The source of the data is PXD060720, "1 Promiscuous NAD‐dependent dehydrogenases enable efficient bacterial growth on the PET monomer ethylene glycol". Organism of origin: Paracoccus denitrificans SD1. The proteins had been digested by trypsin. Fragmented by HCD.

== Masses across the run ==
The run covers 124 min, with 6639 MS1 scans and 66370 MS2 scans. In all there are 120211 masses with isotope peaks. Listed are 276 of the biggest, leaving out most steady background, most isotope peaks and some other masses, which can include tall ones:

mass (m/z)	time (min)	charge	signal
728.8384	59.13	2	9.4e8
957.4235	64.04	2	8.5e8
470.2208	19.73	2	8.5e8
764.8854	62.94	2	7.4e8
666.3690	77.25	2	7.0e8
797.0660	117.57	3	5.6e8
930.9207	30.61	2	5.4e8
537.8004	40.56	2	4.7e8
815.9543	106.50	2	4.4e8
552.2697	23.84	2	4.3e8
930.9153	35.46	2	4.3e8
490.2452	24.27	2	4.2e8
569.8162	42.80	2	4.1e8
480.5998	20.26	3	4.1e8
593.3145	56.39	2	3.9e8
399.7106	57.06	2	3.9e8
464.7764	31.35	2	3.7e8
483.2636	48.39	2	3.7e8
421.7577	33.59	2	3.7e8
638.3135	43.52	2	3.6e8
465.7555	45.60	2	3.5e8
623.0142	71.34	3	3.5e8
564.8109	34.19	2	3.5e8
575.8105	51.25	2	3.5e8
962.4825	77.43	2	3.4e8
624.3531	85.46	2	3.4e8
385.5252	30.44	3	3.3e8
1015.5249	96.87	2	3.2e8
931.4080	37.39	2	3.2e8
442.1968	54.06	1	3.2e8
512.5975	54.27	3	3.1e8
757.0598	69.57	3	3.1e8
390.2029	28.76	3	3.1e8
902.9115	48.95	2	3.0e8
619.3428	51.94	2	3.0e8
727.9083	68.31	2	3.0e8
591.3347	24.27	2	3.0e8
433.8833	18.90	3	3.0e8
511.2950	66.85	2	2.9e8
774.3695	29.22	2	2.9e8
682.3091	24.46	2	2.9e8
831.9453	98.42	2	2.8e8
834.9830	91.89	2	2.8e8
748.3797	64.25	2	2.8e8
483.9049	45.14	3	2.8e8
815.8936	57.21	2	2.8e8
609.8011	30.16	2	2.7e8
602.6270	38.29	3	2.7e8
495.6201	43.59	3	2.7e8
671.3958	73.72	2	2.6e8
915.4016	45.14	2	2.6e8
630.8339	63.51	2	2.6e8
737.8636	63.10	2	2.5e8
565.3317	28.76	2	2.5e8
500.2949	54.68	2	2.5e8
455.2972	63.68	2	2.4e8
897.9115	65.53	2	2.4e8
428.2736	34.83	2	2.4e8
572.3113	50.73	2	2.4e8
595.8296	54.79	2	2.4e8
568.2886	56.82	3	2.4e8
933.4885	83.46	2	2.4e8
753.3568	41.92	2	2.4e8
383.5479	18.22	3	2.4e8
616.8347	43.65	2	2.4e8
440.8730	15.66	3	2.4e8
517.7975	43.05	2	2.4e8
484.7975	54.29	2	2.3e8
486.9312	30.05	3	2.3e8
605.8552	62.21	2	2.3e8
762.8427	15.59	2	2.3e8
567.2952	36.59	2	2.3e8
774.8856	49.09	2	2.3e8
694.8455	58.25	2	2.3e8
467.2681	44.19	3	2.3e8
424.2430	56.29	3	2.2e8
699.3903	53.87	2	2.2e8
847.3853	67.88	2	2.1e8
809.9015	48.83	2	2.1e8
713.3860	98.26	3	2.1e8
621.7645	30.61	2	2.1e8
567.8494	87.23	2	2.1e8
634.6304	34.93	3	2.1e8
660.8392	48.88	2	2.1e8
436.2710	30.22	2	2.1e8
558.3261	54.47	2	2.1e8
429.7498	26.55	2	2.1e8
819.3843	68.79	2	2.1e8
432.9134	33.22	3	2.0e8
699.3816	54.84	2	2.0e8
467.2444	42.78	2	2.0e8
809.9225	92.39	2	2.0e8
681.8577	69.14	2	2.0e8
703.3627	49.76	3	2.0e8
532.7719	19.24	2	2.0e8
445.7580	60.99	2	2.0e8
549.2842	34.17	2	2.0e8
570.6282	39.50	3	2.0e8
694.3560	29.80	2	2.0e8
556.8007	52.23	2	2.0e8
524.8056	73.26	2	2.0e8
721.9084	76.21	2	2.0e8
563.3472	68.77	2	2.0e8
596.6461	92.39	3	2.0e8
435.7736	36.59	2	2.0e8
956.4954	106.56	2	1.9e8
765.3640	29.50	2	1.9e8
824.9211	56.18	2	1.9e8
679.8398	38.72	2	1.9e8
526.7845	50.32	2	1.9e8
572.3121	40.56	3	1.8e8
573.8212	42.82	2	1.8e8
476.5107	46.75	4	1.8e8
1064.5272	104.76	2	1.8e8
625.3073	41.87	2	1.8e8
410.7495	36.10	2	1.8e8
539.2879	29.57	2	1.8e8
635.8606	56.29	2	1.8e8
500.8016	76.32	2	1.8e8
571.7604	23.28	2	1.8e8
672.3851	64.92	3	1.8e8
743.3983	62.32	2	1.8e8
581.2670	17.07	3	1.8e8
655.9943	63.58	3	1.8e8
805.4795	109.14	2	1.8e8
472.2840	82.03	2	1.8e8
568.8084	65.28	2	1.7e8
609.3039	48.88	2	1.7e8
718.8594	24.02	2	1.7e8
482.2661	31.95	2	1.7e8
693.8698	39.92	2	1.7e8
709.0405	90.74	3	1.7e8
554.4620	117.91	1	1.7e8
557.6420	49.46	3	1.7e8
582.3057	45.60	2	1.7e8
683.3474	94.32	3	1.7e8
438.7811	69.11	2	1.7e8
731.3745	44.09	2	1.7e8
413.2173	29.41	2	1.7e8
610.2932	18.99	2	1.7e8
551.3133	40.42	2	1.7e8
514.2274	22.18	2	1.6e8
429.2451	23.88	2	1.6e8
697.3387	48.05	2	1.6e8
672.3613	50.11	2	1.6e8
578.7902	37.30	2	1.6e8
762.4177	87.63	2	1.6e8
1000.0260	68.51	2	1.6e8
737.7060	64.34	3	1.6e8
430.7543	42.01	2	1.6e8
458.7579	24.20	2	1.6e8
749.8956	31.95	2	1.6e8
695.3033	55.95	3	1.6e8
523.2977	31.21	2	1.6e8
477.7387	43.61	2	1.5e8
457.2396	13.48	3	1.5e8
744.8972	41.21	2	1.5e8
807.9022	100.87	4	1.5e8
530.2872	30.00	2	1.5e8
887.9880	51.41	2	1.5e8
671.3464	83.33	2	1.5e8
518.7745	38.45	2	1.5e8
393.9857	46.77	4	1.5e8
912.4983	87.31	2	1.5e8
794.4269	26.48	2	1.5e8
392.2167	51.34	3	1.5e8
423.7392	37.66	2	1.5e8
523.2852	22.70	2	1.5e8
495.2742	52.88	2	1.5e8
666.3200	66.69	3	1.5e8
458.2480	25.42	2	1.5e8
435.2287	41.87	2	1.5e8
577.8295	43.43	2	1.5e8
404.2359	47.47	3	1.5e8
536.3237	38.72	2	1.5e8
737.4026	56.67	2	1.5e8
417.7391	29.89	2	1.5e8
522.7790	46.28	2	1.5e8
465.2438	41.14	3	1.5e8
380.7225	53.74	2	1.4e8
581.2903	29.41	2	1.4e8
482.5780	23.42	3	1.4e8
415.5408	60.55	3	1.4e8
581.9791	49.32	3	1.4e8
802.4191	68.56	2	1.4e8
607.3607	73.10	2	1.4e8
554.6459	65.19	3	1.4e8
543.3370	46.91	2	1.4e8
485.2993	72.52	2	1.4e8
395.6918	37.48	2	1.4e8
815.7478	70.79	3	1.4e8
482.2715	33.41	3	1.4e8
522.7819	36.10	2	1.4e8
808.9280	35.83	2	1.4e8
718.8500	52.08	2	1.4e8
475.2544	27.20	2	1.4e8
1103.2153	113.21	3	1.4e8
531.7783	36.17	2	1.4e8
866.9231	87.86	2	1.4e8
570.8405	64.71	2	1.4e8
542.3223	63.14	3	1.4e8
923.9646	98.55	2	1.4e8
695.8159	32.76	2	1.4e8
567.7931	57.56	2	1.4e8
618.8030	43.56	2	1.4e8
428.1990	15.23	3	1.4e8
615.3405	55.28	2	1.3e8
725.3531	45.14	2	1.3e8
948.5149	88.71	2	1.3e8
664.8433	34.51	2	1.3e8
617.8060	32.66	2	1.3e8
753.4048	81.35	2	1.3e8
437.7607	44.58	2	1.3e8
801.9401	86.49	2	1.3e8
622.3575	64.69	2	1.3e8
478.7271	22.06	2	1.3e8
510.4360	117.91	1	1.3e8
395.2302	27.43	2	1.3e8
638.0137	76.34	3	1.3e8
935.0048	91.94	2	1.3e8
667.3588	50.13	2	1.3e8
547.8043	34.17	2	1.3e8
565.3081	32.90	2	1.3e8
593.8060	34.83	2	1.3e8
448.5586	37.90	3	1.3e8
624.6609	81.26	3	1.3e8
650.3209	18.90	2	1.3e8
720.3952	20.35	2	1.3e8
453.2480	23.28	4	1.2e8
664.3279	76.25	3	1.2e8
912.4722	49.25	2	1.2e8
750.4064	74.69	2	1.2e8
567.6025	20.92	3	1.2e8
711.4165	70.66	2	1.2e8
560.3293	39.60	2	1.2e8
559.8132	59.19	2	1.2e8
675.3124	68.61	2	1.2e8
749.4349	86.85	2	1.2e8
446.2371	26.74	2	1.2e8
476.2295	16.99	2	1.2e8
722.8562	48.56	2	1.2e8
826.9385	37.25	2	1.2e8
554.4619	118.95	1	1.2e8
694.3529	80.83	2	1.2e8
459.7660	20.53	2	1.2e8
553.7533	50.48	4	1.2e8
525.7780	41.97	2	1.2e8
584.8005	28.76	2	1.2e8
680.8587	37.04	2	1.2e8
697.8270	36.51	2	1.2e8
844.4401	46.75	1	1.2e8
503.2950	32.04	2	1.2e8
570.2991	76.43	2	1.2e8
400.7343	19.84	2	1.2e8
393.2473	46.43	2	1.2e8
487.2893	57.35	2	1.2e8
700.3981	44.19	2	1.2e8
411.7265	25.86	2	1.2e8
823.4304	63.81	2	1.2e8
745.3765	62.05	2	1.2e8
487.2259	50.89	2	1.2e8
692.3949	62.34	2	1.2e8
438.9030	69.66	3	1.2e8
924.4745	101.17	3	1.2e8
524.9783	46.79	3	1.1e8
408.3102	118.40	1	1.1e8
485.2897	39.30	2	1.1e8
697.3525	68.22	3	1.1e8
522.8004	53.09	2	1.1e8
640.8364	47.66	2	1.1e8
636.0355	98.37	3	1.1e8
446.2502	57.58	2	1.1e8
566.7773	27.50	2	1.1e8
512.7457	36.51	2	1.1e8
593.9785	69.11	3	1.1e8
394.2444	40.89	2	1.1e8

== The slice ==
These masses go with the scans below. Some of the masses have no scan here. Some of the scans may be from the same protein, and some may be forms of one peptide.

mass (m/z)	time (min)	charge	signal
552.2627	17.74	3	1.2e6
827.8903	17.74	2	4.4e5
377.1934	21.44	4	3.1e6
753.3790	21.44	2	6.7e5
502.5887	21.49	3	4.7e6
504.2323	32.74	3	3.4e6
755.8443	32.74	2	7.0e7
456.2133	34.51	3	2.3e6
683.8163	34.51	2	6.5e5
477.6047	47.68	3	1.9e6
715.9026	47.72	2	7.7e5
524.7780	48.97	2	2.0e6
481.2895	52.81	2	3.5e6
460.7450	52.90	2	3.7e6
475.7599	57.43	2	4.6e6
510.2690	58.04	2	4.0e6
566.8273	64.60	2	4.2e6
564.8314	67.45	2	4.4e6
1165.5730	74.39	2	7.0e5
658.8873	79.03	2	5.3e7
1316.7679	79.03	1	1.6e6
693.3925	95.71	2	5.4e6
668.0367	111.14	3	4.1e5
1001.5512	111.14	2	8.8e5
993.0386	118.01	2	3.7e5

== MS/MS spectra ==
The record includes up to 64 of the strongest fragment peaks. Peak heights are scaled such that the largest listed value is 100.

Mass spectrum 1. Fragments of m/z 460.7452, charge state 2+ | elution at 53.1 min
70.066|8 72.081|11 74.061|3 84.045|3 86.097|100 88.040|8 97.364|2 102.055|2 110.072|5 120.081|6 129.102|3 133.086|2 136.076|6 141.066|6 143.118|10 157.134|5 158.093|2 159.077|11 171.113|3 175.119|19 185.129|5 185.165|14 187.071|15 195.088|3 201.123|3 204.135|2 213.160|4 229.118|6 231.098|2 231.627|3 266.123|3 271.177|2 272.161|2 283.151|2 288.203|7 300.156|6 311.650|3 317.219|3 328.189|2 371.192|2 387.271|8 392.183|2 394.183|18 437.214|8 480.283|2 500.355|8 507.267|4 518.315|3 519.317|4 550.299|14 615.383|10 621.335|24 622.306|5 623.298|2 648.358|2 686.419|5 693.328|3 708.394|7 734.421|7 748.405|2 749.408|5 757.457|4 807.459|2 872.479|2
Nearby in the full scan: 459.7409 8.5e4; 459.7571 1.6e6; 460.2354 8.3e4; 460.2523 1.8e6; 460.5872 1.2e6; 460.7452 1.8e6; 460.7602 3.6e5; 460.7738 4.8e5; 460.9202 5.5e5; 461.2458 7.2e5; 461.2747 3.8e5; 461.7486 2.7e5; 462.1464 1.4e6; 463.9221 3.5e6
Marked peaks: 175.119 = y1, 437.214 = y3, 550.299 = y4, 621.335 = y5, 734.421 = y6, 187.071 = b2, 300.156 = b3, 371.192 = b4, 158.093 = y1-NH3, 159.077 = a2, 272.161 = a3, 157.134 = internal IA-CO, 185.129 = internal IA, 84.045 = imm(E-H2O), 86.097 = imm(L/I), 88.040 = imm(D), 102.055 = imm(E), 120.081 = imm(F)
Top candidate: GEIALFDR
Confidence: 99%
Protein: ADP/GDP-polyphosphate phosphotransferase (Pden_4500, A1BAM0)
Probably co-isolated: LVDIYLGK, charge 2, m/z 460.78; its peaks: 204.135 = y2, 213.160 = b2, 317.219 = y3, 328.189 = b3, 480.283 = y4, 708.394 = y6, 807.459 = y7

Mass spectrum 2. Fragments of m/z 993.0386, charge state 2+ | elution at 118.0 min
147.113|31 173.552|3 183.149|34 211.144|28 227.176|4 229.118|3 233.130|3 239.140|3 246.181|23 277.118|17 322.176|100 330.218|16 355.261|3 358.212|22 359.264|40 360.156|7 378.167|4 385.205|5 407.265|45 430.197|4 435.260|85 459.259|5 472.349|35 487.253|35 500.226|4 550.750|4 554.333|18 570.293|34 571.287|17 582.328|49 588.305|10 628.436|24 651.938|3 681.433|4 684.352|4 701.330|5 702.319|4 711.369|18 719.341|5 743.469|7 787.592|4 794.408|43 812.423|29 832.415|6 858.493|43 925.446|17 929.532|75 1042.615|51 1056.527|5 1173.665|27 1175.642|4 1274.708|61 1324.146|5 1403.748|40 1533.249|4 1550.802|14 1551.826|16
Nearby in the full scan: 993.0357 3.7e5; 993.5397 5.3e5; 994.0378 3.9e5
Marked peaks: 147.113 = y1, 246.181 = y2, 359.264 = y3, 472.349 = y4, 628.436 = y6, 743.469 = y7, 858.493 = y8, 929.532 = y9, 1042.615 = y10, 1173.665 = y11, 1274.708 = y12, 1403.748 = y13, 1550.802 = y14, 322.176 = b3, 435.260 = b4, 582.328 = b5, 711.369 = b6, 812.423 = b7, 794.408 = b7-H2O, 925.446 = b8-H2O, 407.265 = a4, 554.333 = a5, 183.149 = internal LP-CO, 211.144 = internal LP, 227.176 = internal IL, 277.118 = internal FE, 358.212 = internal PLF, 360.156 = internal FET-H2O, 378.167 = internal FET, 385.205 = internal DGVI, 487.253 = internal PLFE, 588.305 = internal PLFET, 719.341 = internal PLFETM
Top candidate: (pyro)-QLPLFETMLADDGVILVK
Confidence: 99%
Protein: ADP/GDP-polyphosphate phosphotransferase (Pden_4500, A1BAM0)

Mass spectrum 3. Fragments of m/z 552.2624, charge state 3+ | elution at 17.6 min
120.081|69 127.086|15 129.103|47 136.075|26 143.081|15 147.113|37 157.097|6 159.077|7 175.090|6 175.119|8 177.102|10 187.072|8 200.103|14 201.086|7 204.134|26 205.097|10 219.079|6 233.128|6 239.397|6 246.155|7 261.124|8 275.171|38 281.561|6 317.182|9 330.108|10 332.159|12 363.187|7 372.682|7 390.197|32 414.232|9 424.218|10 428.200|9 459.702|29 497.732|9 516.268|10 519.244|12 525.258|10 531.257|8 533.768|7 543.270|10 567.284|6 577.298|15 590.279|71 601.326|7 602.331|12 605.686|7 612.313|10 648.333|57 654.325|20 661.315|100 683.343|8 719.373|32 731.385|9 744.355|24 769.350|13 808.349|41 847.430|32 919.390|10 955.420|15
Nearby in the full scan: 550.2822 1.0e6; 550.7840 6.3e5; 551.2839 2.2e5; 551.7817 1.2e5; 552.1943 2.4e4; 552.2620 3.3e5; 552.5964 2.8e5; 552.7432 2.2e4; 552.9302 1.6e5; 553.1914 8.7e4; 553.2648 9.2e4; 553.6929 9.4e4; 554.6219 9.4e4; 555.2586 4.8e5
Marked peaks: 147.113 = y1, 204.134 = y2, 275.171 = y3, 390.197 = y4, 519.244 = y5, 590.279 = y6, 661.315 = y7, 808.349 = y8, 317.182 = b3, 414.232 = b4, 577.298 = b5, 648.333 = b6, 719.373 = b7, 847.430 = b8, 424.218 = b8++, 497.732 = b9++, 129.103 = y1-H2O, 744.355 = y8-CH4SO, 919.390 = y9-NH3, 459.702 = y9-H2O++, 143.081 = internal AA, 159.077 = internal DA-CO, 187.072 = internal DA, 200.103 = internal AQ, 201.086 = internal AE, 219.079 = internal M(ox)A, 233.128 = internal PY-CO, 261.124 = internal PY, 332.159 = internal PYA, 531.257 = internal PYAAQ, 136.075 = imm(Y)
Top candidate: KSTPYAAQM(ox)AAEDAGK
Confidence: 99%
Protein: Small ribosomal subunit protein uS11 (rpsK, A1B051)

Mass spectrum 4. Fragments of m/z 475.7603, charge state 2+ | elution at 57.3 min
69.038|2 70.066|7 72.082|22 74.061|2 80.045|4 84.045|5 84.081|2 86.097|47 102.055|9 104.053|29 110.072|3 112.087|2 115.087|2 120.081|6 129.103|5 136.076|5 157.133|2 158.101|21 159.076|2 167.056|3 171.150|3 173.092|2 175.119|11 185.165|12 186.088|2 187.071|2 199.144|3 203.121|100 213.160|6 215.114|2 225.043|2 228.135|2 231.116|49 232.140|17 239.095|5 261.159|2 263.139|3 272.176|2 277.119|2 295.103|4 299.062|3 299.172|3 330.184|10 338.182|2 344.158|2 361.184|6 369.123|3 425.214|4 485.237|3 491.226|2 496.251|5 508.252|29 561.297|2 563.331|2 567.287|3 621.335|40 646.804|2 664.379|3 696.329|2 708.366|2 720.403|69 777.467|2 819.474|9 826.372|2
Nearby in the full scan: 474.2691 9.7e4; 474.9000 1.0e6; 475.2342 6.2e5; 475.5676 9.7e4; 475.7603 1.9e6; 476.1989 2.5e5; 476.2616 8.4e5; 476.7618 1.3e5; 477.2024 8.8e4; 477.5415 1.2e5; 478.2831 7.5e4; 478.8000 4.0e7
Marked peaks: 175.119 = y1, 232.140 = y2, 361.184 = y3, 508.252 = y4, 621.335 = y5, 720.403 = y6, 819.474 = y7, 231.116 = b2, 330.184 = b3, 215.114 = y2-NH3, 344.158 = y3-NH3, 491.226 = y4-NH3, 203.121 = a2, 171.150 = internal VV-CO, 185.165 = internal VL-CO, 199.144 = internal VV, 213.160 = internal VL, 261.159 = internal LF, 277.119 = internal FE, 72.082 = imm(V), 84.045 = imm(E-H2O), 86.097 = imm(L/I), 102.055 = imm(E), 104.053 = imm(M), 112.087 = imm(R-NH3), 120.081 = imm(F)
Top candidate: MVVLFEGR
Confidence: 99%
Protein: ADP/GDP-polyphosphate phosphotransferase (Pden_4500, A1BAM0)
Probably co-isolated: ADLNAIEEAASYR, charge 3, m/z 474.90; its peaks: 187.071 = b2, 338.182 = y2, 425.214 = y3, 485.237 = b5, 496.251 = y4, 567.287 = y5, 696.329 = y6

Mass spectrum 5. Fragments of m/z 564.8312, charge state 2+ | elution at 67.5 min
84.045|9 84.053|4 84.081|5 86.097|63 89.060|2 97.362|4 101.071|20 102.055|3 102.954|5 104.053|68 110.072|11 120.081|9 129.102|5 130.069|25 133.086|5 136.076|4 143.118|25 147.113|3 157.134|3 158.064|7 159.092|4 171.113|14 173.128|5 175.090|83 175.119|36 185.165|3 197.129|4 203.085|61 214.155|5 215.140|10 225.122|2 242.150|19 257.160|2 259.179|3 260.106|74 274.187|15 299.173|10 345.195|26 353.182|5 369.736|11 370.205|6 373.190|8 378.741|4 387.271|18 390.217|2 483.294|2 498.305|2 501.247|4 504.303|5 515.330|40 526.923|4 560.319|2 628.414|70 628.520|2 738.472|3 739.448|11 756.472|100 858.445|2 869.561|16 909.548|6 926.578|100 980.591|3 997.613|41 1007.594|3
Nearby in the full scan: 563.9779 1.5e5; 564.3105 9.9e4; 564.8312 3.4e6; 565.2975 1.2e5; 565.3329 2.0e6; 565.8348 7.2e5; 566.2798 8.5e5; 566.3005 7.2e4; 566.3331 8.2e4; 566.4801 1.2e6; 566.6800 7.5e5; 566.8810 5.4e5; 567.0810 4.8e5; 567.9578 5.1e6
Marked peaks: 175.119 = y1, 274.187 = y2, 387.271 = y3, 515.330 = y4, 628.414 = y5, 756.472 = y6, 378.741 = y6++, 869.561 = y7, 926.578 = y8, 997.613 = y9, 203.085 = b2, 260.106 = b3, 373.190 = b4, 501.247 = b5, 257.160 = y2-NH3, 498.305 = y4-NH3, 739.448 = y6-NH3, 909.548 = y8-NH3, 980.591 = y9-NH3, 175.090 = a2, 345.195 = a4, 143.118 = internal GL-CO, 171.113 = internal GL, 214.155 = internal LQ-CO, 242.150 = internal LQ, 299.173 = internal GLQ, 370.205 = internal QLQ, 483.294 = internal LQLQ, 84.045 = imm(Q-NH3), 86.097 = imm(L/I), 101.071 = imm(Q), 104.053 = imm(M)
Top candidate: MAGLQLQLVR
Confidence: 99%
Protein: ADP/GDP-polyphosphate phosphotransferase (Pden_4500, A1BAM0)

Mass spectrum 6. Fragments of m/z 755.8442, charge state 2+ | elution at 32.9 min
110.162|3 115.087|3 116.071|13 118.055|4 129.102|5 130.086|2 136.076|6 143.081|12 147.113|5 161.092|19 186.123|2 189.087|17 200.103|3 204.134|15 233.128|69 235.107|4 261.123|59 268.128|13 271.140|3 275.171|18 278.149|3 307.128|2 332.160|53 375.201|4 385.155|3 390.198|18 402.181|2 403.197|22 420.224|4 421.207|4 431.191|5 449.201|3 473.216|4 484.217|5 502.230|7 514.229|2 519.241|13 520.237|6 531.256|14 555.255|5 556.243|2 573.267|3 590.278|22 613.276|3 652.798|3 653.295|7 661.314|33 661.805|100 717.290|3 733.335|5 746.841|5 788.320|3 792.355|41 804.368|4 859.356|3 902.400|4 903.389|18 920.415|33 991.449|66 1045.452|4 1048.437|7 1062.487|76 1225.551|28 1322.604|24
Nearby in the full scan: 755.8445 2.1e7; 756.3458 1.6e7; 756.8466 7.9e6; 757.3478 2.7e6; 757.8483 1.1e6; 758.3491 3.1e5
Against scan 3, this peptide measures about 144.09 Da lighter. Recurring here: that scan's y1, y2, y3, y4, y5, y6 and y7.
Marked peaks: 147.113 = y1, 204.134 = y2, 275.171 = y3, 390.198 = y4, 519.241 = y5, 590.278 = y6, 661.314 = y7, 792.355 = y8, 920.415 = y9, 991.449 = y10, 1062.487 = y11, 1225.551 = y12, 613.276 = y12++, 1322.604 = y13, 661.805 = y13++, 189.087 = b2, 449.201 = b4, 520.237 = b5, 129.102 = y1-H2O, 130.086 = y1-NH3, 186.123 = y2-H2O, 902.400 = y9-H2O, 1045.452 = y11-NH3, 652.798 = y13-H2O++, 653.295 = y13-NH3++, 268.128 = b3-H2O, 431.191 = b4-H2O, 502.230 = b5-H2O, 573.267 = b6-H2O, 161.092 = a2, 421.207 = a4, 746.841 = p-H2O++, 115.087 = internal AA-CO, 143.081 = internal AA, 200.103 = internal AQ, 233.128 = internal PY-CO, 235.107 = internal YA, 261.123 = internal PY, 271.140 = internal AAQ, 332.160 = internal PYA, 402.181 = internal AAQM, 403.197 = internal PYAA, 531.256 = internal PYAAQ, 136.076 = imm(Y)
Top candidate: STPYAAQMAAEDAGK
Confidence: 99%
Protein: Small ribosomal subunit protein uS11 (rpsK, A1B051)

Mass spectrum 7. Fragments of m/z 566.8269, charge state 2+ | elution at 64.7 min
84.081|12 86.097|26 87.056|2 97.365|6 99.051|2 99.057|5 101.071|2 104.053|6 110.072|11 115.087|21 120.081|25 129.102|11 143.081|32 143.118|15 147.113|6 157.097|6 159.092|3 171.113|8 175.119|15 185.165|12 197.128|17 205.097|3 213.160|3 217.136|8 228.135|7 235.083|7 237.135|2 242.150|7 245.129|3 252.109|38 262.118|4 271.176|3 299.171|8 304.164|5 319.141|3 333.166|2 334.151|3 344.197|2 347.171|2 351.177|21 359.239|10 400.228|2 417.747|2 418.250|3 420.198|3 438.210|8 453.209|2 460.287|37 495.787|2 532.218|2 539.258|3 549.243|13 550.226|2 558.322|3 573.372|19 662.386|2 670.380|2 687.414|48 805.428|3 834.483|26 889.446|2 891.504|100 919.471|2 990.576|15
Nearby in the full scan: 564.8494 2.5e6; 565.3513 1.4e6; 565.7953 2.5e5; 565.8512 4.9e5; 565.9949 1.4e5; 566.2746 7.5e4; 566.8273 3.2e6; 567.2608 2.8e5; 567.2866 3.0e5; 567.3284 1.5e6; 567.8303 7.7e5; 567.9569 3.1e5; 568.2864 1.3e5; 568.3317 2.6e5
Marked peaks: 175.119 = y1, 359.239 = y3, 460.287 = y4, 573.372 = y5, 687.414 = y6, 834.483 = y7, 417.747 = y7++, 891.504 = y8, 990.576 = y9, 495.787 = y9++, 143.081 = b2, 242.150 = b3, 299.171 = b4, 271.176 = y2-NH3, 115.087 = a2, 129.102 = internal VG-CO, 143.118 = internal AV-CO, 157.097 = internal VG, 171.113 = internal AV, 205.097 = internal GF, 228.135 = internal NI, 262.118 = internal FN, 304.164 = internal VGF, 319.141 = internal GFN, 86.097 = imm(L/I), 87.056 = imm(N), 120.081 = imm(F)
Top candidate: AAVGFNITAIR
Confidence: 99%
Protein: Small ribosomal subunit protein uS11 (rpsK, A1B051)

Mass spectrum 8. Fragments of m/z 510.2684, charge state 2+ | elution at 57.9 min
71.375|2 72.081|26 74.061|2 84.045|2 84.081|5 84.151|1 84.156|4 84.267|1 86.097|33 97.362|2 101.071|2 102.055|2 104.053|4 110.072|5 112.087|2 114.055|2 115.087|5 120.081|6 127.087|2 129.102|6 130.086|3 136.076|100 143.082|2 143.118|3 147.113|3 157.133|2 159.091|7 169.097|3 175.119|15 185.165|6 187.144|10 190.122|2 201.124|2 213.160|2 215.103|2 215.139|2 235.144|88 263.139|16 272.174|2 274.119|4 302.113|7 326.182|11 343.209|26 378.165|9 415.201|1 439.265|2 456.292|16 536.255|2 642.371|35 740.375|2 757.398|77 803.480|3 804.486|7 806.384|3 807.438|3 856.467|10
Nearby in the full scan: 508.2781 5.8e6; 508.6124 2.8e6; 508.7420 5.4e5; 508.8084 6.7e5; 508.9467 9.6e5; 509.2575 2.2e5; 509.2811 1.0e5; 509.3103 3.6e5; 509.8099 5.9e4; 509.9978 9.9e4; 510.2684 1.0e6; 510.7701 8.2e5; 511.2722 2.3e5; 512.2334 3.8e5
Marked peaks: 175.119 = y1, 343.209 = y3, 456.292 = y4, 642.371 = y5, 757.398 = y6, 856.467 = y7, 263.139 = b2, 378.165 = b3, 326.182 = y3-NH3, 439.265 = y4-NH3, 740.375 = y6-NH3, 235.144 = a2, 169.097 = internal PA, 215.103 = internal VD, 274.119 = internal DW-CO, 302.113 = internal DW, 415.201 = internal DWL, 72.081 = imm(V), 86.097 = imm(L/I), 112.087 = imm(R-NH3), 136.076 = imm(Y), 159.091 = imm(W)
Top candidate: YVDWLPAR
Confidence: 99%
Protein: ADP/GDP-polyphosphate phosphotransferase (Pden_4500, A1BAM0)

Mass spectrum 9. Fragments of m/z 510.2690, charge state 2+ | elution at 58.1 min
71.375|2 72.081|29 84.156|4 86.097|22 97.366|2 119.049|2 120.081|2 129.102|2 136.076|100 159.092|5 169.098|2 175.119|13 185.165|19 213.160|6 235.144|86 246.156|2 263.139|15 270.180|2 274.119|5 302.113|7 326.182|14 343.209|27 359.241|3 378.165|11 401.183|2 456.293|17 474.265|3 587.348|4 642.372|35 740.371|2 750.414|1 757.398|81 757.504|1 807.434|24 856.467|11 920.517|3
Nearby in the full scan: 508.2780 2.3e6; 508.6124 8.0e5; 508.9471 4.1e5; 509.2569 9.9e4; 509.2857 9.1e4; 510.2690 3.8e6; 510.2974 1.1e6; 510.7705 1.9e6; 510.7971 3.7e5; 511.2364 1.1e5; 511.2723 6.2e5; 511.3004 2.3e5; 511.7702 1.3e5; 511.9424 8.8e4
The same precursor as scan 8 and at about the same time. Recurring here: that scan's b2, b3, y1, y3, y4, y5, y6 and y7.
Marked peaks: 175.119 = y1, 246.156 = y2, 343.209 = y3, 456.293 = y4, 642.372 = y5, 757.398 = y6, 856.467 = y7, 263.139 = b2, 378.165 = b3, 326.182 = y3-NH3, 740.371 = y6-NH3, 235.144 = a2, 169.098 = internal PA, 274.119 = internal DW-CO, 302.113 = internal DW, 401.183 = internal VDW, 72.081 = imm(V), 86.097 = imm(L/I), 136.076 = imm(Y), 159.092 = imm(W)
Top candidate: YVDWLPAR
Confidence: 99%
Protein: ADP/GDP-polyphosphate phosphotransferase (Pden_4500, A1BAM0)

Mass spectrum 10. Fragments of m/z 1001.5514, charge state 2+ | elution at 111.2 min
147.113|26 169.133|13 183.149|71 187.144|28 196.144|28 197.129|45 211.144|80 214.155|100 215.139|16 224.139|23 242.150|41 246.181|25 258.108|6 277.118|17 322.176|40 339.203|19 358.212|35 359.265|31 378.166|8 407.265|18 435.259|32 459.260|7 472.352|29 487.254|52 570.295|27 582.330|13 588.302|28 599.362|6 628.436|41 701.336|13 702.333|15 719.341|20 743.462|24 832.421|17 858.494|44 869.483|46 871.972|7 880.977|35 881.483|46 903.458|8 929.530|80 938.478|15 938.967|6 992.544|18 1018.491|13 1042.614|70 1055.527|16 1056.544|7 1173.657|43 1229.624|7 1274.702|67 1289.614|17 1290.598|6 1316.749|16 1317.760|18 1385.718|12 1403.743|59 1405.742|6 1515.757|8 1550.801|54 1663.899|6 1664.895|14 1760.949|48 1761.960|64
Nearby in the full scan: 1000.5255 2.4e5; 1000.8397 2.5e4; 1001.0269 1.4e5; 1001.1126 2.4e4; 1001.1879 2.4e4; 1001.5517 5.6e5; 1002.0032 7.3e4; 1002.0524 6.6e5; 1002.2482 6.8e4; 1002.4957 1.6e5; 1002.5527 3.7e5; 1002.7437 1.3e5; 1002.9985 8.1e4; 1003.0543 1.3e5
Relative to scan 2, the neutral mass is about 17.03 Da heavier. The peaks in common include that scan's y7, y8, y9, y10, y11, y12, y13 and y14. Moved by the same mass: that scan's b3 to 339.203.
Marked peaks: 147.113 = y1, 246.181 = y2, 359.265 = y3, 472.352 = y4, 628.436 = y6, 743.462 = y7, 858.494 = y8, 929.530 = y9, 1042.614 = y10, 1173.657 = y11, 1274.702 = y12, 1403.743 = y13, 1550.801 = y14, 1663.899 = y15, 1760.949 = y16, 880.977 = y16++, 242.150 = b2, 339.203 = b3, 871.972 = y16-H2O++, 224.139 = b2-H2O, 322.176 = b3-NH3, 435.259 = b4-NH3, 582.330 = b5-NH3, 1056.544 = b9-NH3, 214.155 = a2, 992.544 = p-H2O++, 183.149 = internal LP-CO, 211.144 = internal LP, 277.118 = internal FE, 358.212 = internal PLF, 378.166 = internal FET, 487.254 = internal PLFE, 588.302 = internal PLFET, 719.341 = internal PLFETM, 881.483 = y16++ 13C, 1761.960 = y16 13C
Top candidate: QLPLFETMLADDGVILVK
Confidence: 99%
Protein: ADP/GDP-polyphosphate phosphotransferase (Pden_4500, A1BAM0)

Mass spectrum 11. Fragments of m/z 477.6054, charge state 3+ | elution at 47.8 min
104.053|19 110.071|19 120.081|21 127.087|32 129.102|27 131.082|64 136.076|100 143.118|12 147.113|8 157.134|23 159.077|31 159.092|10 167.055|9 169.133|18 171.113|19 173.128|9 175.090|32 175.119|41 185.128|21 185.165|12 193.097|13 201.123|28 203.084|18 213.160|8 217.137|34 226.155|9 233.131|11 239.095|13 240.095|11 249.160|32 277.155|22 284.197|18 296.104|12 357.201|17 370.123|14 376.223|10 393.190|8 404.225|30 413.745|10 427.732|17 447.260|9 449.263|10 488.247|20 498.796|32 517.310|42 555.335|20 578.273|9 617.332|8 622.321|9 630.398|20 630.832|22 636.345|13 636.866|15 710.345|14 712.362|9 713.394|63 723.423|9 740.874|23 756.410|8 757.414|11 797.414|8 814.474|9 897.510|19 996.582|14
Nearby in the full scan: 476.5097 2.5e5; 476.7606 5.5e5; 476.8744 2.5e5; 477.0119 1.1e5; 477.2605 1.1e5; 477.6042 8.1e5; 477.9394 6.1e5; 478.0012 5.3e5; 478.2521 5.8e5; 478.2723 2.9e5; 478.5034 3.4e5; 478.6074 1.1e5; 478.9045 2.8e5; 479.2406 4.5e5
Marked peaks: 175.119 = y1, 488.247 = y4, 713.394 = y6, 357.201 = y6++, 413.745 = y7++, 897.510 = y8, 449.263 = y8++, 996.582 = y9, 498.796 = y9++, 555.335 = y10++, 636.866 = y11++, 159.077 = b2, 131.082 = a2, 284.197 = internal IVA, 376.223 = internal YIV, 447.260 = internal AYIV, 136.076 = imm(Y)
Top candidate: SAYIVALPKPSER
Confidence: 99%
Protein: ADP/GDP-polyphosphate phosphotransferase (Pden_4500, A1BAM0)

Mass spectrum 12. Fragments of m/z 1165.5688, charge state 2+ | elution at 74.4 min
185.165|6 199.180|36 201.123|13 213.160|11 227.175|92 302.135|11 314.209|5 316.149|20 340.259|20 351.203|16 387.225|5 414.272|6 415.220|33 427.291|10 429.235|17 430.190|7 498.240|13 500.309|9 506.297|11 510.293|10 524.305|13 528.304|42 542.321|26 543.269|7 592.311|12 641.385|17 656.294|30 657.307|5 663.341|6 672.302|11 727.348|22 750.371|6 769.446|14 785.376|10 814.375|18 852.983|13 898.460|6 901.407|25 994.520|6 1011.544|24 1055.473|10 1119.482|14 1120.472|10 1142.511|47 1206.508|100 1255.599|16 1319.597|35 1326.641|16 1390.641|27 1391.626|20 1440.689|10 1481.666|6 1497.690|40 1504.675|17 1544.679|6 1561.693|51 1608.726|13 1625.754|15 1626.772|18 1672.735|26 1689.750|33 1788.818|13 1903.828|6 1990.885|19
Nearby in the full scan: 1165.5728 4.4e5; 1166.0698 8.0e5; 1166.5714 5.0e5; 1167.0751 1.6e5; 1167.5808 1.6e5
Marked peaks: 351.203 = y3, 498.240 = y4, 727.348 = y7, 814.375 = y8, 901.407 = y9, 1119.482 = y10, 1206.508 = y11, 1319.597 = y12, 1390.641 = y13, 1504.675 = y14, 1561.693 = y15, 1689.750 = y16, 1788.818 = y17, 1903.828 = y18, 1990.885 = y19, 227.175 = b2, 340.259 = b3, 427.291 = b4, 542.321 = b5, 641.385 = b6, 769.446 = b7, 1011.544 = b10, 592.311 = y6-CH4SO, 663.341 = y7-CH4SO, 1055.473 = y10-CH4SO, 1142.511 = y11-CH4SO, 1255.599 = y12-CH4SO, 1326.641 = y13-CH4SO, 1497.690 = y15-CH4SO, 1544.679 = y15-NH3, 1625.754 = y16-CH4SO, 1672.735 = y16-NH3, 524.305 = b5-H2O, 994.520 = b10-NH3, 199.180 = a2, 201.123 = internal IS, 302.135 = internal SDV, 314.209 = internal LIS, 316.149 = internal ISD, 415.220 = internal ISDV, 429.235 = internal LISD, 430.190 = internal SDVQ
Top candidate: ILISDVQGNAISW(diox)SSAGTM(ox)GFK
Confidence: 90%
Protein: Small ribosomal subunit protein uS11 (rpsK, A1B051)

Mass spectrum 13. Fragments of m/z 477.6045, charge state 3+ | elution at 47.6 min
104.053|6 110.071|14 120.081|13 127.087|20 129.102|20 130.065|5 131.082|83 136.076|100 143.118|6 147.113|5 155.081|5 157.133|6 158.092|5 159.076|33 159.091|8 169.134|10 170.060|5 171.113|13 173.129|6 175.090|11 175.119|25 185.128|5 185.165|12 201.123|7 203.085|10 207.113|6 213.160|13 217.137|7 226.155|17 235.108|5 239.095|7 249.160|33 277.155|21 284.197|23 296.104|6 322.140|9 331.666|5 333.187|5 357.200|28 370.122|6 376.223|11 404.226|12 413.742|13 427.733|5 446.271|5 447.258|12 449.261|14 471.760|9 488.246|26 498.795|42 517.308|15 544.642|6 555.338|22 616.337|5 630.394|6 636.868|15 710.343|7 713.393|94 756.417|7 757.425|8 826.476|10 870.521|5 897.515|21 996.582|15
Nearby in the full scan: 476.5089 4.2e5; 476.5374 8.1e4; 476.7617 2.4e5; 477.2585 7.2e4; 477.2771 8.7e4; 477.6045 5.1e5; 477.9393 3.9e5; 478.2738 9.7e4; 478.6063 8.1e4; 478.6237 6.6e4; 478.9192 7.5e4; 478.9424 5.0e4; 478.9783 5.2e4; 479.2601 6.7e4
Same precursor as scan 11 and at about the same time. The peaks in common include that scan's y6++, y7++, y8, y8++, y9, y9++, y10++ and y11++.
Marked peaks: 175.119 = y1, 488.246 = y4, 616.337 = y5, 713.393 = y6, 357.200 = y6++, 826.476 = y7, 413.742 = y7++, 897.515 = y8, 449.261 = y8++, 996.582 = y9, 498.795 = y9++, 555.338 = y10++, 636.868 = y11++, 159.076 = b2, 322.140 = b3, 158.092 = y1-NH3, 131.082 = a2, 143.118 = internal VA-CO, 157.133 = internal AL-CO, 171.113 = internal VA, 185.128 = internal AL, 185.165 = internal IV-CO, 207.113 = internal AY-CO, 213.160 = internal IV, 226.155 = internal PK, 235.108 = internal AY, 249.160 = internal YI-CO, 277.155 = internal YI, 284.197 = internal IVA, 376.223 = internal YIV, 447.258 = internal AYIV, 136.076 = imm(Y)
Top candidate: SAYIVALPKPSER
Confidence: 99%
Protein: ADP/GDP-polyphosphate phosphotransferase (Pden_4500, A1BAM0)

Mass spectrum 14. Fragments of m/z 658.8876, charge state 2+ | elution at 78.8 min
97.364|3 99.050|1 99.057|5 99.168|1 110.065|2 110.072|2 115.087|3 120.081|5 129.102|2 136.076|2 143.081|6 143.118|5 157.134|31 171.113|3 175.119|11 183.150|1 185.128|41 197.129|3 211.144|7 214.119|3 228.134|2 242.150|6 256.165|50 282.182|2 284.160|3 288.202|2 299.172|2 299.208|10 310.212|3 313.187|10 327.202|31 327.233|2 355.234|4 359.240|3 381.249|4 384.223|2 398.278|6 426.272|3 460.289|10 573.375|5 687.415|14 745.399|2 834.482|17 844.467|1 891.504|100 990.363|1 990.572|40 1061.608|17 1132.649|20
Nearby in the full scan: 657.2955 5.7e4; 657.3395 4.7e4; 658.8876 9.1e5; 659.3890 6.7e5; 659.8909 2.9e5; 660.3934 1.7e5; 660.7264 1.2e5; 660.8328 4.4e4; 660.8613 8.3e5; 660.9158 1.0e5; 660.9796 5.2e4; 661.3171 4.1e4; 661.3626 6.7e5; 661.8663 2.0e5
Relative to scan 7, this peptide measures about 184.12 Da heavier. Recurring here: scan 7's y1, y3, y4, y5, y6, y7, y8 and y9. Moved by the same mass: that scan's b2 to 327.202 (b4 here), b3 to 426.272 (b5 here).
Marked peaks: 175.119 = y1, 288.202 = y2, 359.240 = y3, 460.289 = y4, 573.375 = y5, 687.415 = y6, 834.482 = y7, 891.504 = y8, 990.572 = y9, 1061.608 = y10, 1132.649 = y11, 185.128 = b2, 256.165 = b3, 327.202 = b4, 426.272 = b5, 157.134 = a2, 299.208 = a4, 398.278 = a5, 115.087 = internal AA-CO, 143.081 = internal AA, 143.118 = internal AV-CO, 171.113 = internal AV, 228.134 = internal NI, 242.150 = internal AAV, 299.172 = internal AAVG, 355.234 = internal LAAV, 120.081 = imm(F)
Top candidate: ALAAVGFNITAIR
Confidence: 99%
Protein: Small ribosomal subunit protein uS11 (rpsK, A1B051)

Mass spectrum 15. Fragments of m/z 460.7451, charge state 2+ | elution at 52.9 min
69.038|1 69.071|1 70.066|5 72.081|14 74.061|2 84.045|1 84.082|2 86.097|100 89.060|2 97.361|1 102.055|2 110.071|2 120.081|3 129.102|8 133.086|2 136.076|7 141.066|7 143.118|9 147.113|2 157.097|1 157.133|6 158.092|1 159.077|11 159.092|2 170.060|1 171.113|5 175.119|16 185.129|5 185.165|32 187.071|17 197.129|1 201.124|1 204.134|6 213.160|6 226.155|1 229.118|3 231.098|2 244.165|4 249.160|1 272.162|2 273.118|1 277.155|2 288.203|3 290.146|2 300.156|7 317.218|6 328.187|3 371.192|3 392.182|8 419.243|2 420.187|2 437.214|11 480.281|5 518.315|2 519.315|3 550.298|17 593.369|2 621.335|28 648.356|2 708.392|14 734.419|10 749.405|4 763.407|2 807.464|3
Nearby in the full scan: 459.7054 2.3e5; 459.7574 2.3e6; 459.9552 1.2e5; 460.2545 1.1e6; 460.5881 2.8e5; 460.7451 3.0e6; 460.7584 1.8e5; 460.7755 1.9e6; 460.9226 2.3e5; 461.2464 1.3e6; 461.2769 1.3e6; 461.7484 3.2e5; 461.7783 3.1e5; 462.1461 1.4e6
The same precursor as scan 1 and at about the same time. Shared peaks include that scan's b2, b3, b4, y1, y3, y4, y5 and y6.
Marked peaks: 175.119 = y1, 290.146 = y2, 437.214 = y3, 550.298 = y4, 621.335 = y5, 734.419 = y6, 187.071 = b2, 300.156 = b3, 371.192 = b4, 158.092 = y1-NH3, 273.118 = y2-NH3, 420.187 = y3-NH3, 159.077 = a2, 272.162 = a3, 157.133 = internal IA-CO, 185.129 = internal IA, 84.045 = imm(E-H2O), 86.097 = imm(L/I), 102.055 = imm(E), 120.081 = imm(F)
Top candidate: GEIALFDR
Confidence: 99%
Protein: ADP/GDP-polyphosphate phosphotransferase (Pden_4500, A1BAM0)
Probably co-isolated: LVDIYLGK, charge 2, m/z 460.78; its peaks: 147.113 = y1, 204.134 = y2, 213.160 = b2, 317.218 = y3, 328.187 = b3, 480.281 = y4, 593.369 = y5, 708.392 = y6, 807.464 = y7

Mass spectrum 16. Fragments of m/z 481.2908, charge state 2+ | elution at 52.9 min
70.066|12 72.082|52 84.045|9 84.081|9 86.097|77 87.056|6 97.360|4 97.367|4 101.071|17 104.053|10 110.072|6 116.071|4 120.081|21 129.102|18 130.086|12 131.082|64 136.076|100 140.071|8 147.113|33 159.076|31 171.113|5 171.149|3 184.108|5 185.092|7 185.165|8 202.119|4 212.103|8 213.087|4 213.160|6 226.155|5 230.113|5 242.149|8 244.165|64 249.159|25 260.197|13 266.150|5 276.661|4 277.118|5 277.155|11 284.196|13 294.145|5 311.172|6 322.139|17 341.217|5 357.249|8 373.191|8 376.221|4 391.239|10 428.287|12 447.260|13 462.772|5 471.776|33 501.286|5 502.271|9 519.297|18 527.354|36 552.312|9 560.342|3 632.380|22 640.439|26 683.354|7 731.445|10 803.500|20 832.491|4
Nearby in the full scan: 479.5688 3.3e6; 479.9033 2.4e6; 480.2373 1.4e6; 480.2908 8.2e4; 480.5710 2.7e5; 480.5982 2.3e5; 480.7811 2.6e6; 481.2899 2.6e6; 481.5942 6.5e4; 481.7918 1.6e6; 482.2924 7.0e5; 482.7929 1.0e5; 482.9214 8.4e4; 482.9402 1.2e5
Relative to scan 13, the neutral mass is about 469.22 Da lighter. The peaks in common include scan 13's b2 and b3. Shifted by that mass: that scan's y5 to 147.113 (y1 here), y6 to 244.165 (y2 here), y7 to 357.249 (y3 here), y8 to 428.287 (y4 here), y9 to 527.354 (y5 here).
Marked peaks: 147.113 = y1, 244.165 = y2, 357.249 = y3, 428.287 = y4, 527.354 = y5, 640.439 = y6, 803.500 = y7, 159.076 = b2, 322.139 = b3, 129.102 = y1-H2O, 130.086 = y1-NH3, 226.155 = y2-H2O, 131.082 = a2, 294.145 = a3, 171.113 = internal VA, 185.165 = internal IV-CO, 213.160 = internal IV, 249.159 = internal YI-CO, 277.155 = internal YI, 284.196 = internal IVA, 376.221 = internal YIV, 447.260 = internal AYIV, 70.066 = imm(P), 72.082 = imm(V), 84.081 = imm(K-NH3), 86.097 = imm(L/I), 136.076 = imm(Y)
Top candidate: SAYIVALPK
Confidence: 99%
Protein: ADP/GDP-polyphosphate phosphotransferase (Pden_4500, A1BAM0)

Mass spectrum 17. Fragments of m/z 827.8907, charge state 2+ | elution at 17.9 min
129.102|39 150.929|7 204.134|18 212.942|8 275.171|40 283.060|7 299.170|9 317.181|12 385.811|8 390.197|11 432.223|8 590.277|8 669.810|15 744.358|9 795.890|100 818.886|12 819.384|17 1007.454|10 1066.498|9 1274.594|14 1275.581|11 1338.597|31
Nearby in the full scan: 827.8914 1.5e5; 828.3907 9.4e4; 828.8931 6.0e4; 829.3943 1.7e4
The same neutral mass as scan 3, in a different charge state and at about the same time. Recurring here: that scan's b3, y2, y3, y4 and y6.
Marked peaks: 204.134 = y2, 275.171 = y3, 390.197 = y4, 590.277 = y6, 1338.597 = y13, 317.181 = b3, 129.102 = y1-H2O, 1274.594 = y13-CH4SO, 299.170 = b3-H2O, 795.890 = p-CH4SO++, 818.886 = p-H2O++, 819.384 = p-NH3++
Top candidate: KSTPYAAQM(ox)AAEDAGK
Confidence: 90%
Protein: Small ribosomal subunit protein uS11 (rpsK, A1B051)

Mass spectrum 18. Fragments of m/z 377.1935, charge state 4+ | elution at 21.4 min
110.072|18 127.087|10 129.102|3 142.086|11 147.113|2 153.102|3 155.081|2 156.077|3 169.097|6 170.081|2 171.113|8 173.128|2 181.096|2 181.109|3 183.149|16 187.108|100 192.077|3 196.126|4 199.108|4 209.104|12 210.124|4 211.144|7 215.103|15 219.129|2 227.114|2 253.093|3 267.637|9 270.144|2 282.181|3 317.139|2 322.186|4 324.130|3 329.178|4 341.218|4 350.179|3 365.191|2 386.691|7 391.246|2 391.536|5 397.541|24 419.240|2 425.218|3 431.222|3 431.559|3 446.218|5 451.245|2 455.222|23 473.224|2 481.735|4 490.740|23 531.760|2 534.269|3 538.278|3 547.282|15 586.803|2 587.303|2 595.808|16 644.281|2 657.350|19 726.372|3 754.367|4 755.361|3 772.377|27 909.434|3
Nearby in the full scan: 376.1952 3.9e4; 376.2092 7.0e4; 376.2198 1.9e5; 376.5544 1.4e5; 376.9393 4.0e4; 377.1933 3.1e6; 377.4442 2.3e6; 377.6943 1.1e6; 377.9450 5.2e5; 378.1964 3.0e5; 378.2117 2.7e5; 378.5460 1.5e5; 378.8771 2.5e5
Marked peaks: 147.113 = y1, 341.218 = y3, 171.113 = y3++, 657.350 = y6, 329.178 = y6++, 772.377 = y7, 386.691 = y7++, 909.434 = y8, 455.222 = y8++, 490.740 = y9++, 547.282 = y10++, 365.191 = y10+++, 595.808 = y11++, 397.541 = y11+++, 431.222 = y12+++, 215.103 = b2, 129.102 = y1-H2O, 187.108 = a2, 181.096 = internal TP-H2O, 181.109 = internal AH-CO, 183.149 = internal PI-CO, 199.108 = internal TP, 209.104 = internal AH, 211.144 = internal PI, 253.093 = internal HN[+0.9840], 282.181 = internal PIA, 317.139 = internal GCR, 322.186 = internal IAH, 324.130 = internal AHN[+0.9840], 419.240 = internal PIAH, 534.269 = internal PIAHN[+0.9840], 110.072 = imm(H), 431.559 = y12+++ 13C
Top candidate: DVTPIAHN[+0.9840]GCRPPK
Confidence: 90%
Protein: Small ribosomal subunit protein uS11 (rpsK, A1B051)

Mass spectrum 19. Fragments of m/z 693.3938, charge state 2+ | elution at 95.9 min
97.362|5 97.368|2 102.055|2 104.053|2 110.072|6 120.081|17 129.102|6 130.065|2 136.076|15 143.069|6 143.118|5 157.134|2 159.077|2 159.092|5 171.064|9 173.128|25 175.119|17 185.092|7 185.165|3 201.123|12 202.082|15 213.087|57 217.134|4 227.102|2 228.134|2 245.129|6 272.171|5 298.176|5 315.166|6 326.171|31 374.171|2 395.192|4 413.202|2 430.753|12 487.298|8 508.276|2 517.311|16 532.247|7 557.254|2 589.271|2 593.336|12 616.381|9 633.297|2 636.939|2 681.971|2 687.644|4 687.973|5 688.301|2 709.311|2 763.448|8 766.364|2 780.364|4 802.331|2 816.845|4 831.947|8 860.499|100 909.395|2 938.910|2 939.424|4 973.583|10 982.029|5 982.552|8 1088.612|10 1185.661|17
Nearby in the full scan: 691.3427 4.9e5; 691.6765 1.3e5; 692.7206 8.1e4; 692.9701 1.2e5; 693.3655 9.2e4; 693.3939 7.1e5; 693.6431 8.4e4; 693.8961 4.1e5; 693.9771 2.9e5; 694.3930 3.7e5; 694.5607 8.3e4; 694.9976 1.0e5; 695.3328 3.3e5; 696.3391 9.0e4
Marked peaks: 175.119 = y1, 517.311 = y5, 616.381 = y6, 763.448 = y7, 860.499 = y8, 430.753 = y8++, 973.583 = y9, 487.298 = y9++, 1088.612 = y10, 1185.661 = y11, 593.336 = y11++, 201.123 = b2, 298.176 = b3, 413.202 = b4, 395.192 = b4-H2O, 508.276 = b5-H2O, 173.128 = a2, 185.092 = internal PD-CO, 213.087 = internal PD, 217.134 = internal PF-CO, 228.134 = internal VGA, 245.129 = internal PF, 326.171 = internal LPD, 120.081 = imm(F)
Top candidate: SLPDLPFVGAITR
Confidence: 99%
Protein: ADP/GDP-polyphosphate phosphotransferase (Pden_4500, A1BAM0)

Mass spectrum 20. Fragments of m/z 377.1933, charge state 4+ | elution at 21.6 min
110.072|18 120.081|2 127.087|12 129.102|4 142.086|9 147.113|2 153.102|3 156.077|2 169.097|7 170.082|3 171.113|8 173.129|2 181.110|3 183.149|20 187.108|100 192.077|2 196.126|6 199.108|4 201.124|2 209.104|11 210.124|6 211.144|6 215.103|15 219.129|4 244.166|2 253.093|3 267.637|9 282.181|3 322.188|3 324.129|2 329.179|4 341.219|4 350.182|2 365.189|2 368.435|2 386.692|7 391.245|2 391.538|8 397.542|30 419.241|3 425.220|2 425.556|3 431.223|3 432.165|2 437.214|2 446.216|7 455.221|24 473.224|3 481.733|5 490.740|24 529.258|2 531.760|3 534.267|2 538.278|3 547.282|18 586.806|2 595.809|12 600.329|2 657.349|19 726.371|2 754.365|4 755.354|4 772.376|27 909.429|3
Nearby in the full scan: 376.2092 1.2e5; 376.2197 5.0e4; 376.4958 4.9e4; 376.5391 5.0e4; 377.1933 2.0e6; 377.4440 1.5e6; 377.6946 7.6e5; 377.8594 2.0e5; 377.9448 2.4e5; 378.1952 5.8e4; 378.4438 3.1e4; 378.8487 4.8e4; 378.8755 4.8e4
Same precursor as scan 18 and at about the same time. The peaks in common include that scan's y8, y8++, y9++, y10++, y10+++, y11++, y11+++ and y12+++.
Marked peaks: 147.113 = y1, 244.166 = y2, 341.219 = y3, 171.113 = y3++, 600.329 = y5, 657.349 = y6, 329.179 = y6++, 772.376 = y7, 386.692 = y7++, 909.429 = y8, 455.221 = y8++, 490.740 = y9++, 547.282 = y10++, 365.189 = y10+++, 595.809 = y11++, 397.542 = y11+++, 431.223 = y12+++, 215.103 = b2, 129.102 = y1-H2O, 755.354 = y7-NH3, 187.108 = a2, 173.129 = internal VT-CO, 181.110 = internal AH-CO, 183.149 = internal PI-CO, 199.108 = internal TP, 201.124 = internal VT, 209.104 = internal AH, 211.144 = internal PI, 253.093 = internal HN[+0.9840], 282.181 = internal PIA, 322.188 = internal IAH, 324.129 = internal AHN[+0.9840], 419.241 = internal PIAH, 432.165 = internal N[+0.9840]GCR, 437.214 = internal IAHN[+0.9840], 534.267 = internal PIAHN[+0.9840], 110.072 = imm(H)
Top candidate: DVTPIAHN[+0.9840]GCRPPK
Confidence: 90%
Protein: Small ribosomal subunit protein uS11 (rpsK, A1B051)

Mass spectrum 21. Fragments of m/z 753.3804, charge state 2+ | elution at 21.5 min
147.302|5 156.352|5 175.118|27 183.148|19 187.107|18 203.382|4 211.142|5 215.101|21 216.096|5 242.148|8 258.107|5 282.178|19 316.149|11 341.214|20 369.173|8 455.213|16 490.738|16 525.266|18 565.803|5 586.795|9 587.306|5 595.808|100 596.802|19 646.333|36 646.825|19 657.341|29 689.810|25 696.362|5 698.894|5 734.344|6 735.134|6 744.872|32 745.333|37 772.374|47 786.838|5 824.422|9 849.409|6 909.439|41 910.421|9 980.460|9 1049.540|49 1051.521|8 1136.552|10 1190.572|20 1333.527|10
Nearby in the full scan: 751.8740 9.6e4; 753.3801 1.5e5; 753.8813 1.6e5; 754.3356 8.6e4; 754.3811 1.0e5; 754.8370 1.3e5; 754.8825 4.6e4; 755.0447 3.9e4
The same neutral mass as scan 18, in a different charge state and at about the same time. Shared peaks include that scan's b2, y3, y6, y7, y8, y8++, y9++ and y11++.
Marked peaks: 341.214 = y3, 657.341 = y6, 772.374 = y7, 909.439 = y8, 455.213 = y8++, 980.460 = y9, 490.738 = y9++, 595.808 = y11++, 646.333 = y12++, 215.101 = b2, 316.149 = b3, 849.409 = b8, 587.306 = y11-NH3++, 187.107 = a2, 744.872 = p-NH3++, 183.148 = internal PI-CO, 211.142 = internal PI, 282.178 = internal PIA
Top candidate: DVTPIAHN[+0.9840]GCRPPK
Confidence: 90%
Protein: Small ribosomal subunit protein uS11 (rpsK, A1B051)

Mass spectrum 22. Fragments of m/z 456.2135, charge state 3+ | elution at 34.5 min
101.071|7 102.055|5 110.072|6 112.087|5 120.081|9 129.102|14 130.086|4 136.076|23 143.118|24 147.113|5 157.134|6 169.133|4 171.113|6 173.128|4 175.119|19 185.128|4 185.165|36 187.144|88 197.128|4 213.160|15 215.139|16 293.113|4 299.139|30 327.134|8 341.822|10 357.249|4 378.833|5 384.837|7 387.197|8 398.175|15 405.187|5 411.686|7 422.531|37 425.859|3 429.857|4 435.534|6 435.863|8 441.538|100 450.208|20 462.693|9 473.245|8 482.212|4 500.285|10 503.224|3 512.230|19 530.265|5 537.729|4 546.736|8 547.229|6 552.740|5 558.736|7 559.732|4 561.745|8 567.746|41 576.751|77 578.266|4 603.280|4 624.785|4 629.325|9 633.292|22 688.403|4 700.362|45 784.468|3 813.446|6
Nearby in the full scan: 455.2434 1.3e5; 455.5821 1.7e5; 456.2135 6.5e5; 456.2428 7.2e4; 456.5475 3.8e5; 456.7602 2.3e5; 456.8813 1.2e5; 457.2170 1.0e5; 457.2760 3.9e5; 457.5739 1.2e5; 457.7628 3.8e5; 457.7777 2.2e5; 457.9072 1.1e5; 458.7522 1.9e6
Marked peaks: 175.119 = y1, 473.245 = y5, 530.265 = y6, 462.693 = y9++, 512.230 = y10++, 341.822 = y10+++, 576.751 = y11++, 384.837 = y11+++, 633.292 = y12++, 422.531 = y12+++, 215.139 = b2, 503.224 = y10-H2O++, 567.746 = y11-H2O++, 624.785 = y12-NH3++, 197.128 = b2-H2O, 187.144 = a2, 450.208 = p-H2O+++, 101.071 = imm(Q), 102.055 = imm(E), 112.087 = imm(R-NH3)
Top candidate: TLEVEVQGPGSGR plus a calcium ion in place of two protons (+37.947 Da), site not determined
Confidence: 90%
Protein: Small ribosomal subunit protein uS11 (rpsK, A1B051)

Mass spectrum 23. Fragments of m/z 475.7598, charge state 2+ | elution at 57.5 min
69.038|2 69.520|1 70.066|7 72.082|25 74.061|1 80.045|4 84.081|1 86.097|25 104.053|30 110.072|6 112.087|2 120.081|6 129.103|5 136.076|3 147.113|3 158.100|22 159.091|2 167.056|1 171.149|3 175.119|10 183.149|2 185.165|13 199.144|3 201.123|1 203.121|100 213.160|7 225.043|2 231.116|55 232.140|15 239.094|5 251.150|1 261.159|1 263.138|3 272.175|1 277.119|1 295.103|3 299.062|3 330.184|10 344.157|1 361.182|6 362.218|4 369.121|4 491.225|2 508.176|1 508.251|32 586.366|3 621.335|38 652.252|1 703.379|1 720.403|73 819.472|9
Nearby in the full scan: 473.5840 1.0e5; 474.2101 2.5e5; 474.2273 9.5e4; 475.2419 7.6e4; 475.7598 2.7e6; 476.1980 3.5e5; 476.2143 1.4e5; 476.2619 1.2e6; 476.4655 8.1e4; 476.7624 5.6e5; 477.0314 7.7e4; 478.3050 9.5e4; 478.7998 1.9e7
Same precursor as scan 4 and at about the same time. Recurring here: that scan's b3, y1, y2, y3, y4, y5, y6 and y7.
Marked peaks: 175.119 = y1, 232.140 = y2, 361.182 = y3, 508.251 = y4, 621.335 = y5, 720.403 = y6, 819.472 = y7, 231.116 = b2, 330.184 = b3, 344.157 = y3-NH3, 491.225 = y4-NH3, 703.379 = y6-NH3, 203.121 = a2, 171.149 = internal VV-CO, 185.165 = internal VL-CO, 199.144 = internal VV, 213.160 = internal VL, 261.159 = internal LF, 277.119 = internal FE, 72.082 = imm(V), 86.097 = imm(L/I), 104.053 = imm(M), 112.087 = imm(R-NH3), 120.081 = imm(F)
Top candidate: MVVLFEGR
Confidence: 99%
Protein: ADP/GDP-polyphosphate phosphotransferase (Pden_4500, A1BAM0)

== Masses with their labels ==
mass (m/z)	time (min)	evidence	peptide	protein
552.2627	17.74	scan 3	KSTPYAAQM(ox)AAEDAGK	rpsK
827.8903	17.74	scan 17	KSTPYAAQM(ox)AAEDAGK	rpsK
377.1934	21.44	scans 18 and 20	DVTPIAHN[+0.9840]GCRPPK	rpsK
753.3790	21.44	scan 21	DVTPIAHN[+0.9840]GCRPPK	rpsK
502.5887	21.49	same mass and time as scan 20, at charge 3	DVTPIAHN[+0.9840]GCRPPK	rpsK
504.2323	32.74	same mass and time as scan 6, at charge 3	STPYAAQMAAEDAGK	rpsK
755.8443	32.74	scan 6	STPYAAQMAAEDAGK	rpsK
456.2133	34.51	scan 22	TLEVEVQGPGSGR + a calcium ion in place of two protons (+37.947 Da) (site open)	rpsK
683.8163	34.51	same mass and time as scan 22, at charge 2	TLEVEVQGPGSGR + a calcium ion in place of two protons (+37.947 Da) (site open)	rpsK
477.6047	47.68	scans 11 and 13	SAYIVALPKPSER	ADP/GDP-polyphosphate phosphotransferase (A1BAM0)
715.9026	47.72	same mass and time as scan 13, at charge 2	SAYIVALPKPSER	ADP/GDP-polyphosphate phosphotransferase (A1BAM0)
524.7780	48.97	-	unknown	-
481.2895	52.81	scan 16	SAYIVALPK	ADP/GDP-polyphosphate phosphotransferase (A1BAM0)
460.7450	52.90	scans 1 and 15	GEIALFDR	ADP/GDP-polyphosphate phosphotransferase (A1BAM0)
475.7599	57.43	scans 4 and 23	MVVLFEGR	ADP/GDP-polyphosphate phosphotransferase (A1BAM0)
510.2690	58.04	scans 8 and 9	YVDWLPAR	ADP/GDP-polyphosphate phosphotransferase (A1BAM0)
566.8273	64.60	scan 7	AAVGFNITAIR	rpsK
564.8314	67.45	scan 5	MAGLQLQLVR	ADP/GDP-polyphosphate phosphotransferase (A1BAM0)
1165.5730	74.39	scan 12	ILISDVQGNAISW(diox)SSAGTM(ox)GFK	rpsK
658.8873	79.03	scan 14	ALAAVGFNITAIR	rpsK
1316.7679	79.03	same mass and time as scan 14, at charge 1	ALAAVGFNITAIR	rpsK
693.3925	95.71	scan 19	SLPDLPFVGAITR	ADP/GDP-polyphosphate phosphotransferase (A1BAM0)
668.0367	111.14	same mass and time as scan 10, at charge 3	QLPLFETMLADDGVILVK	ADP/GDP-polyphosphate phosphotransferase (A1BAM0)
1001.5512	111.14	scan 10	QLPLFETMLADDGVILVK	ADP/GDP-polyphosphate phosphotransferase (A1BAM0)
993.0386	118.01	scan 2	(pyro)-QLPLFETMLADDGVILVK	ADP/GDP-polyphosphate phosphotransferase (A1BAM0)

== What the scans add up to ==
- Scans 1, 2, 4, 5, 8, 9, 10, 11, 13, 15, 16, 19 and 23: 8 peptides of ADP/GDP-polyphosphate phosphotransferase (Pden_4500, A1BAM0). These scans cover residues 17-29, 71-80, 92-99, 119-131, 141-156 and 182-199 of its 307 residues.
- Scans 3, 6, 7, 12, 14, 17, 18, 20, 21 and 22: 7 peptides of Small ribosomal subunit protein uS11 (rpsK, A1B051). These scans cover residues 32-53, 57-72, 81-93 and 99-125 of its 129 residues.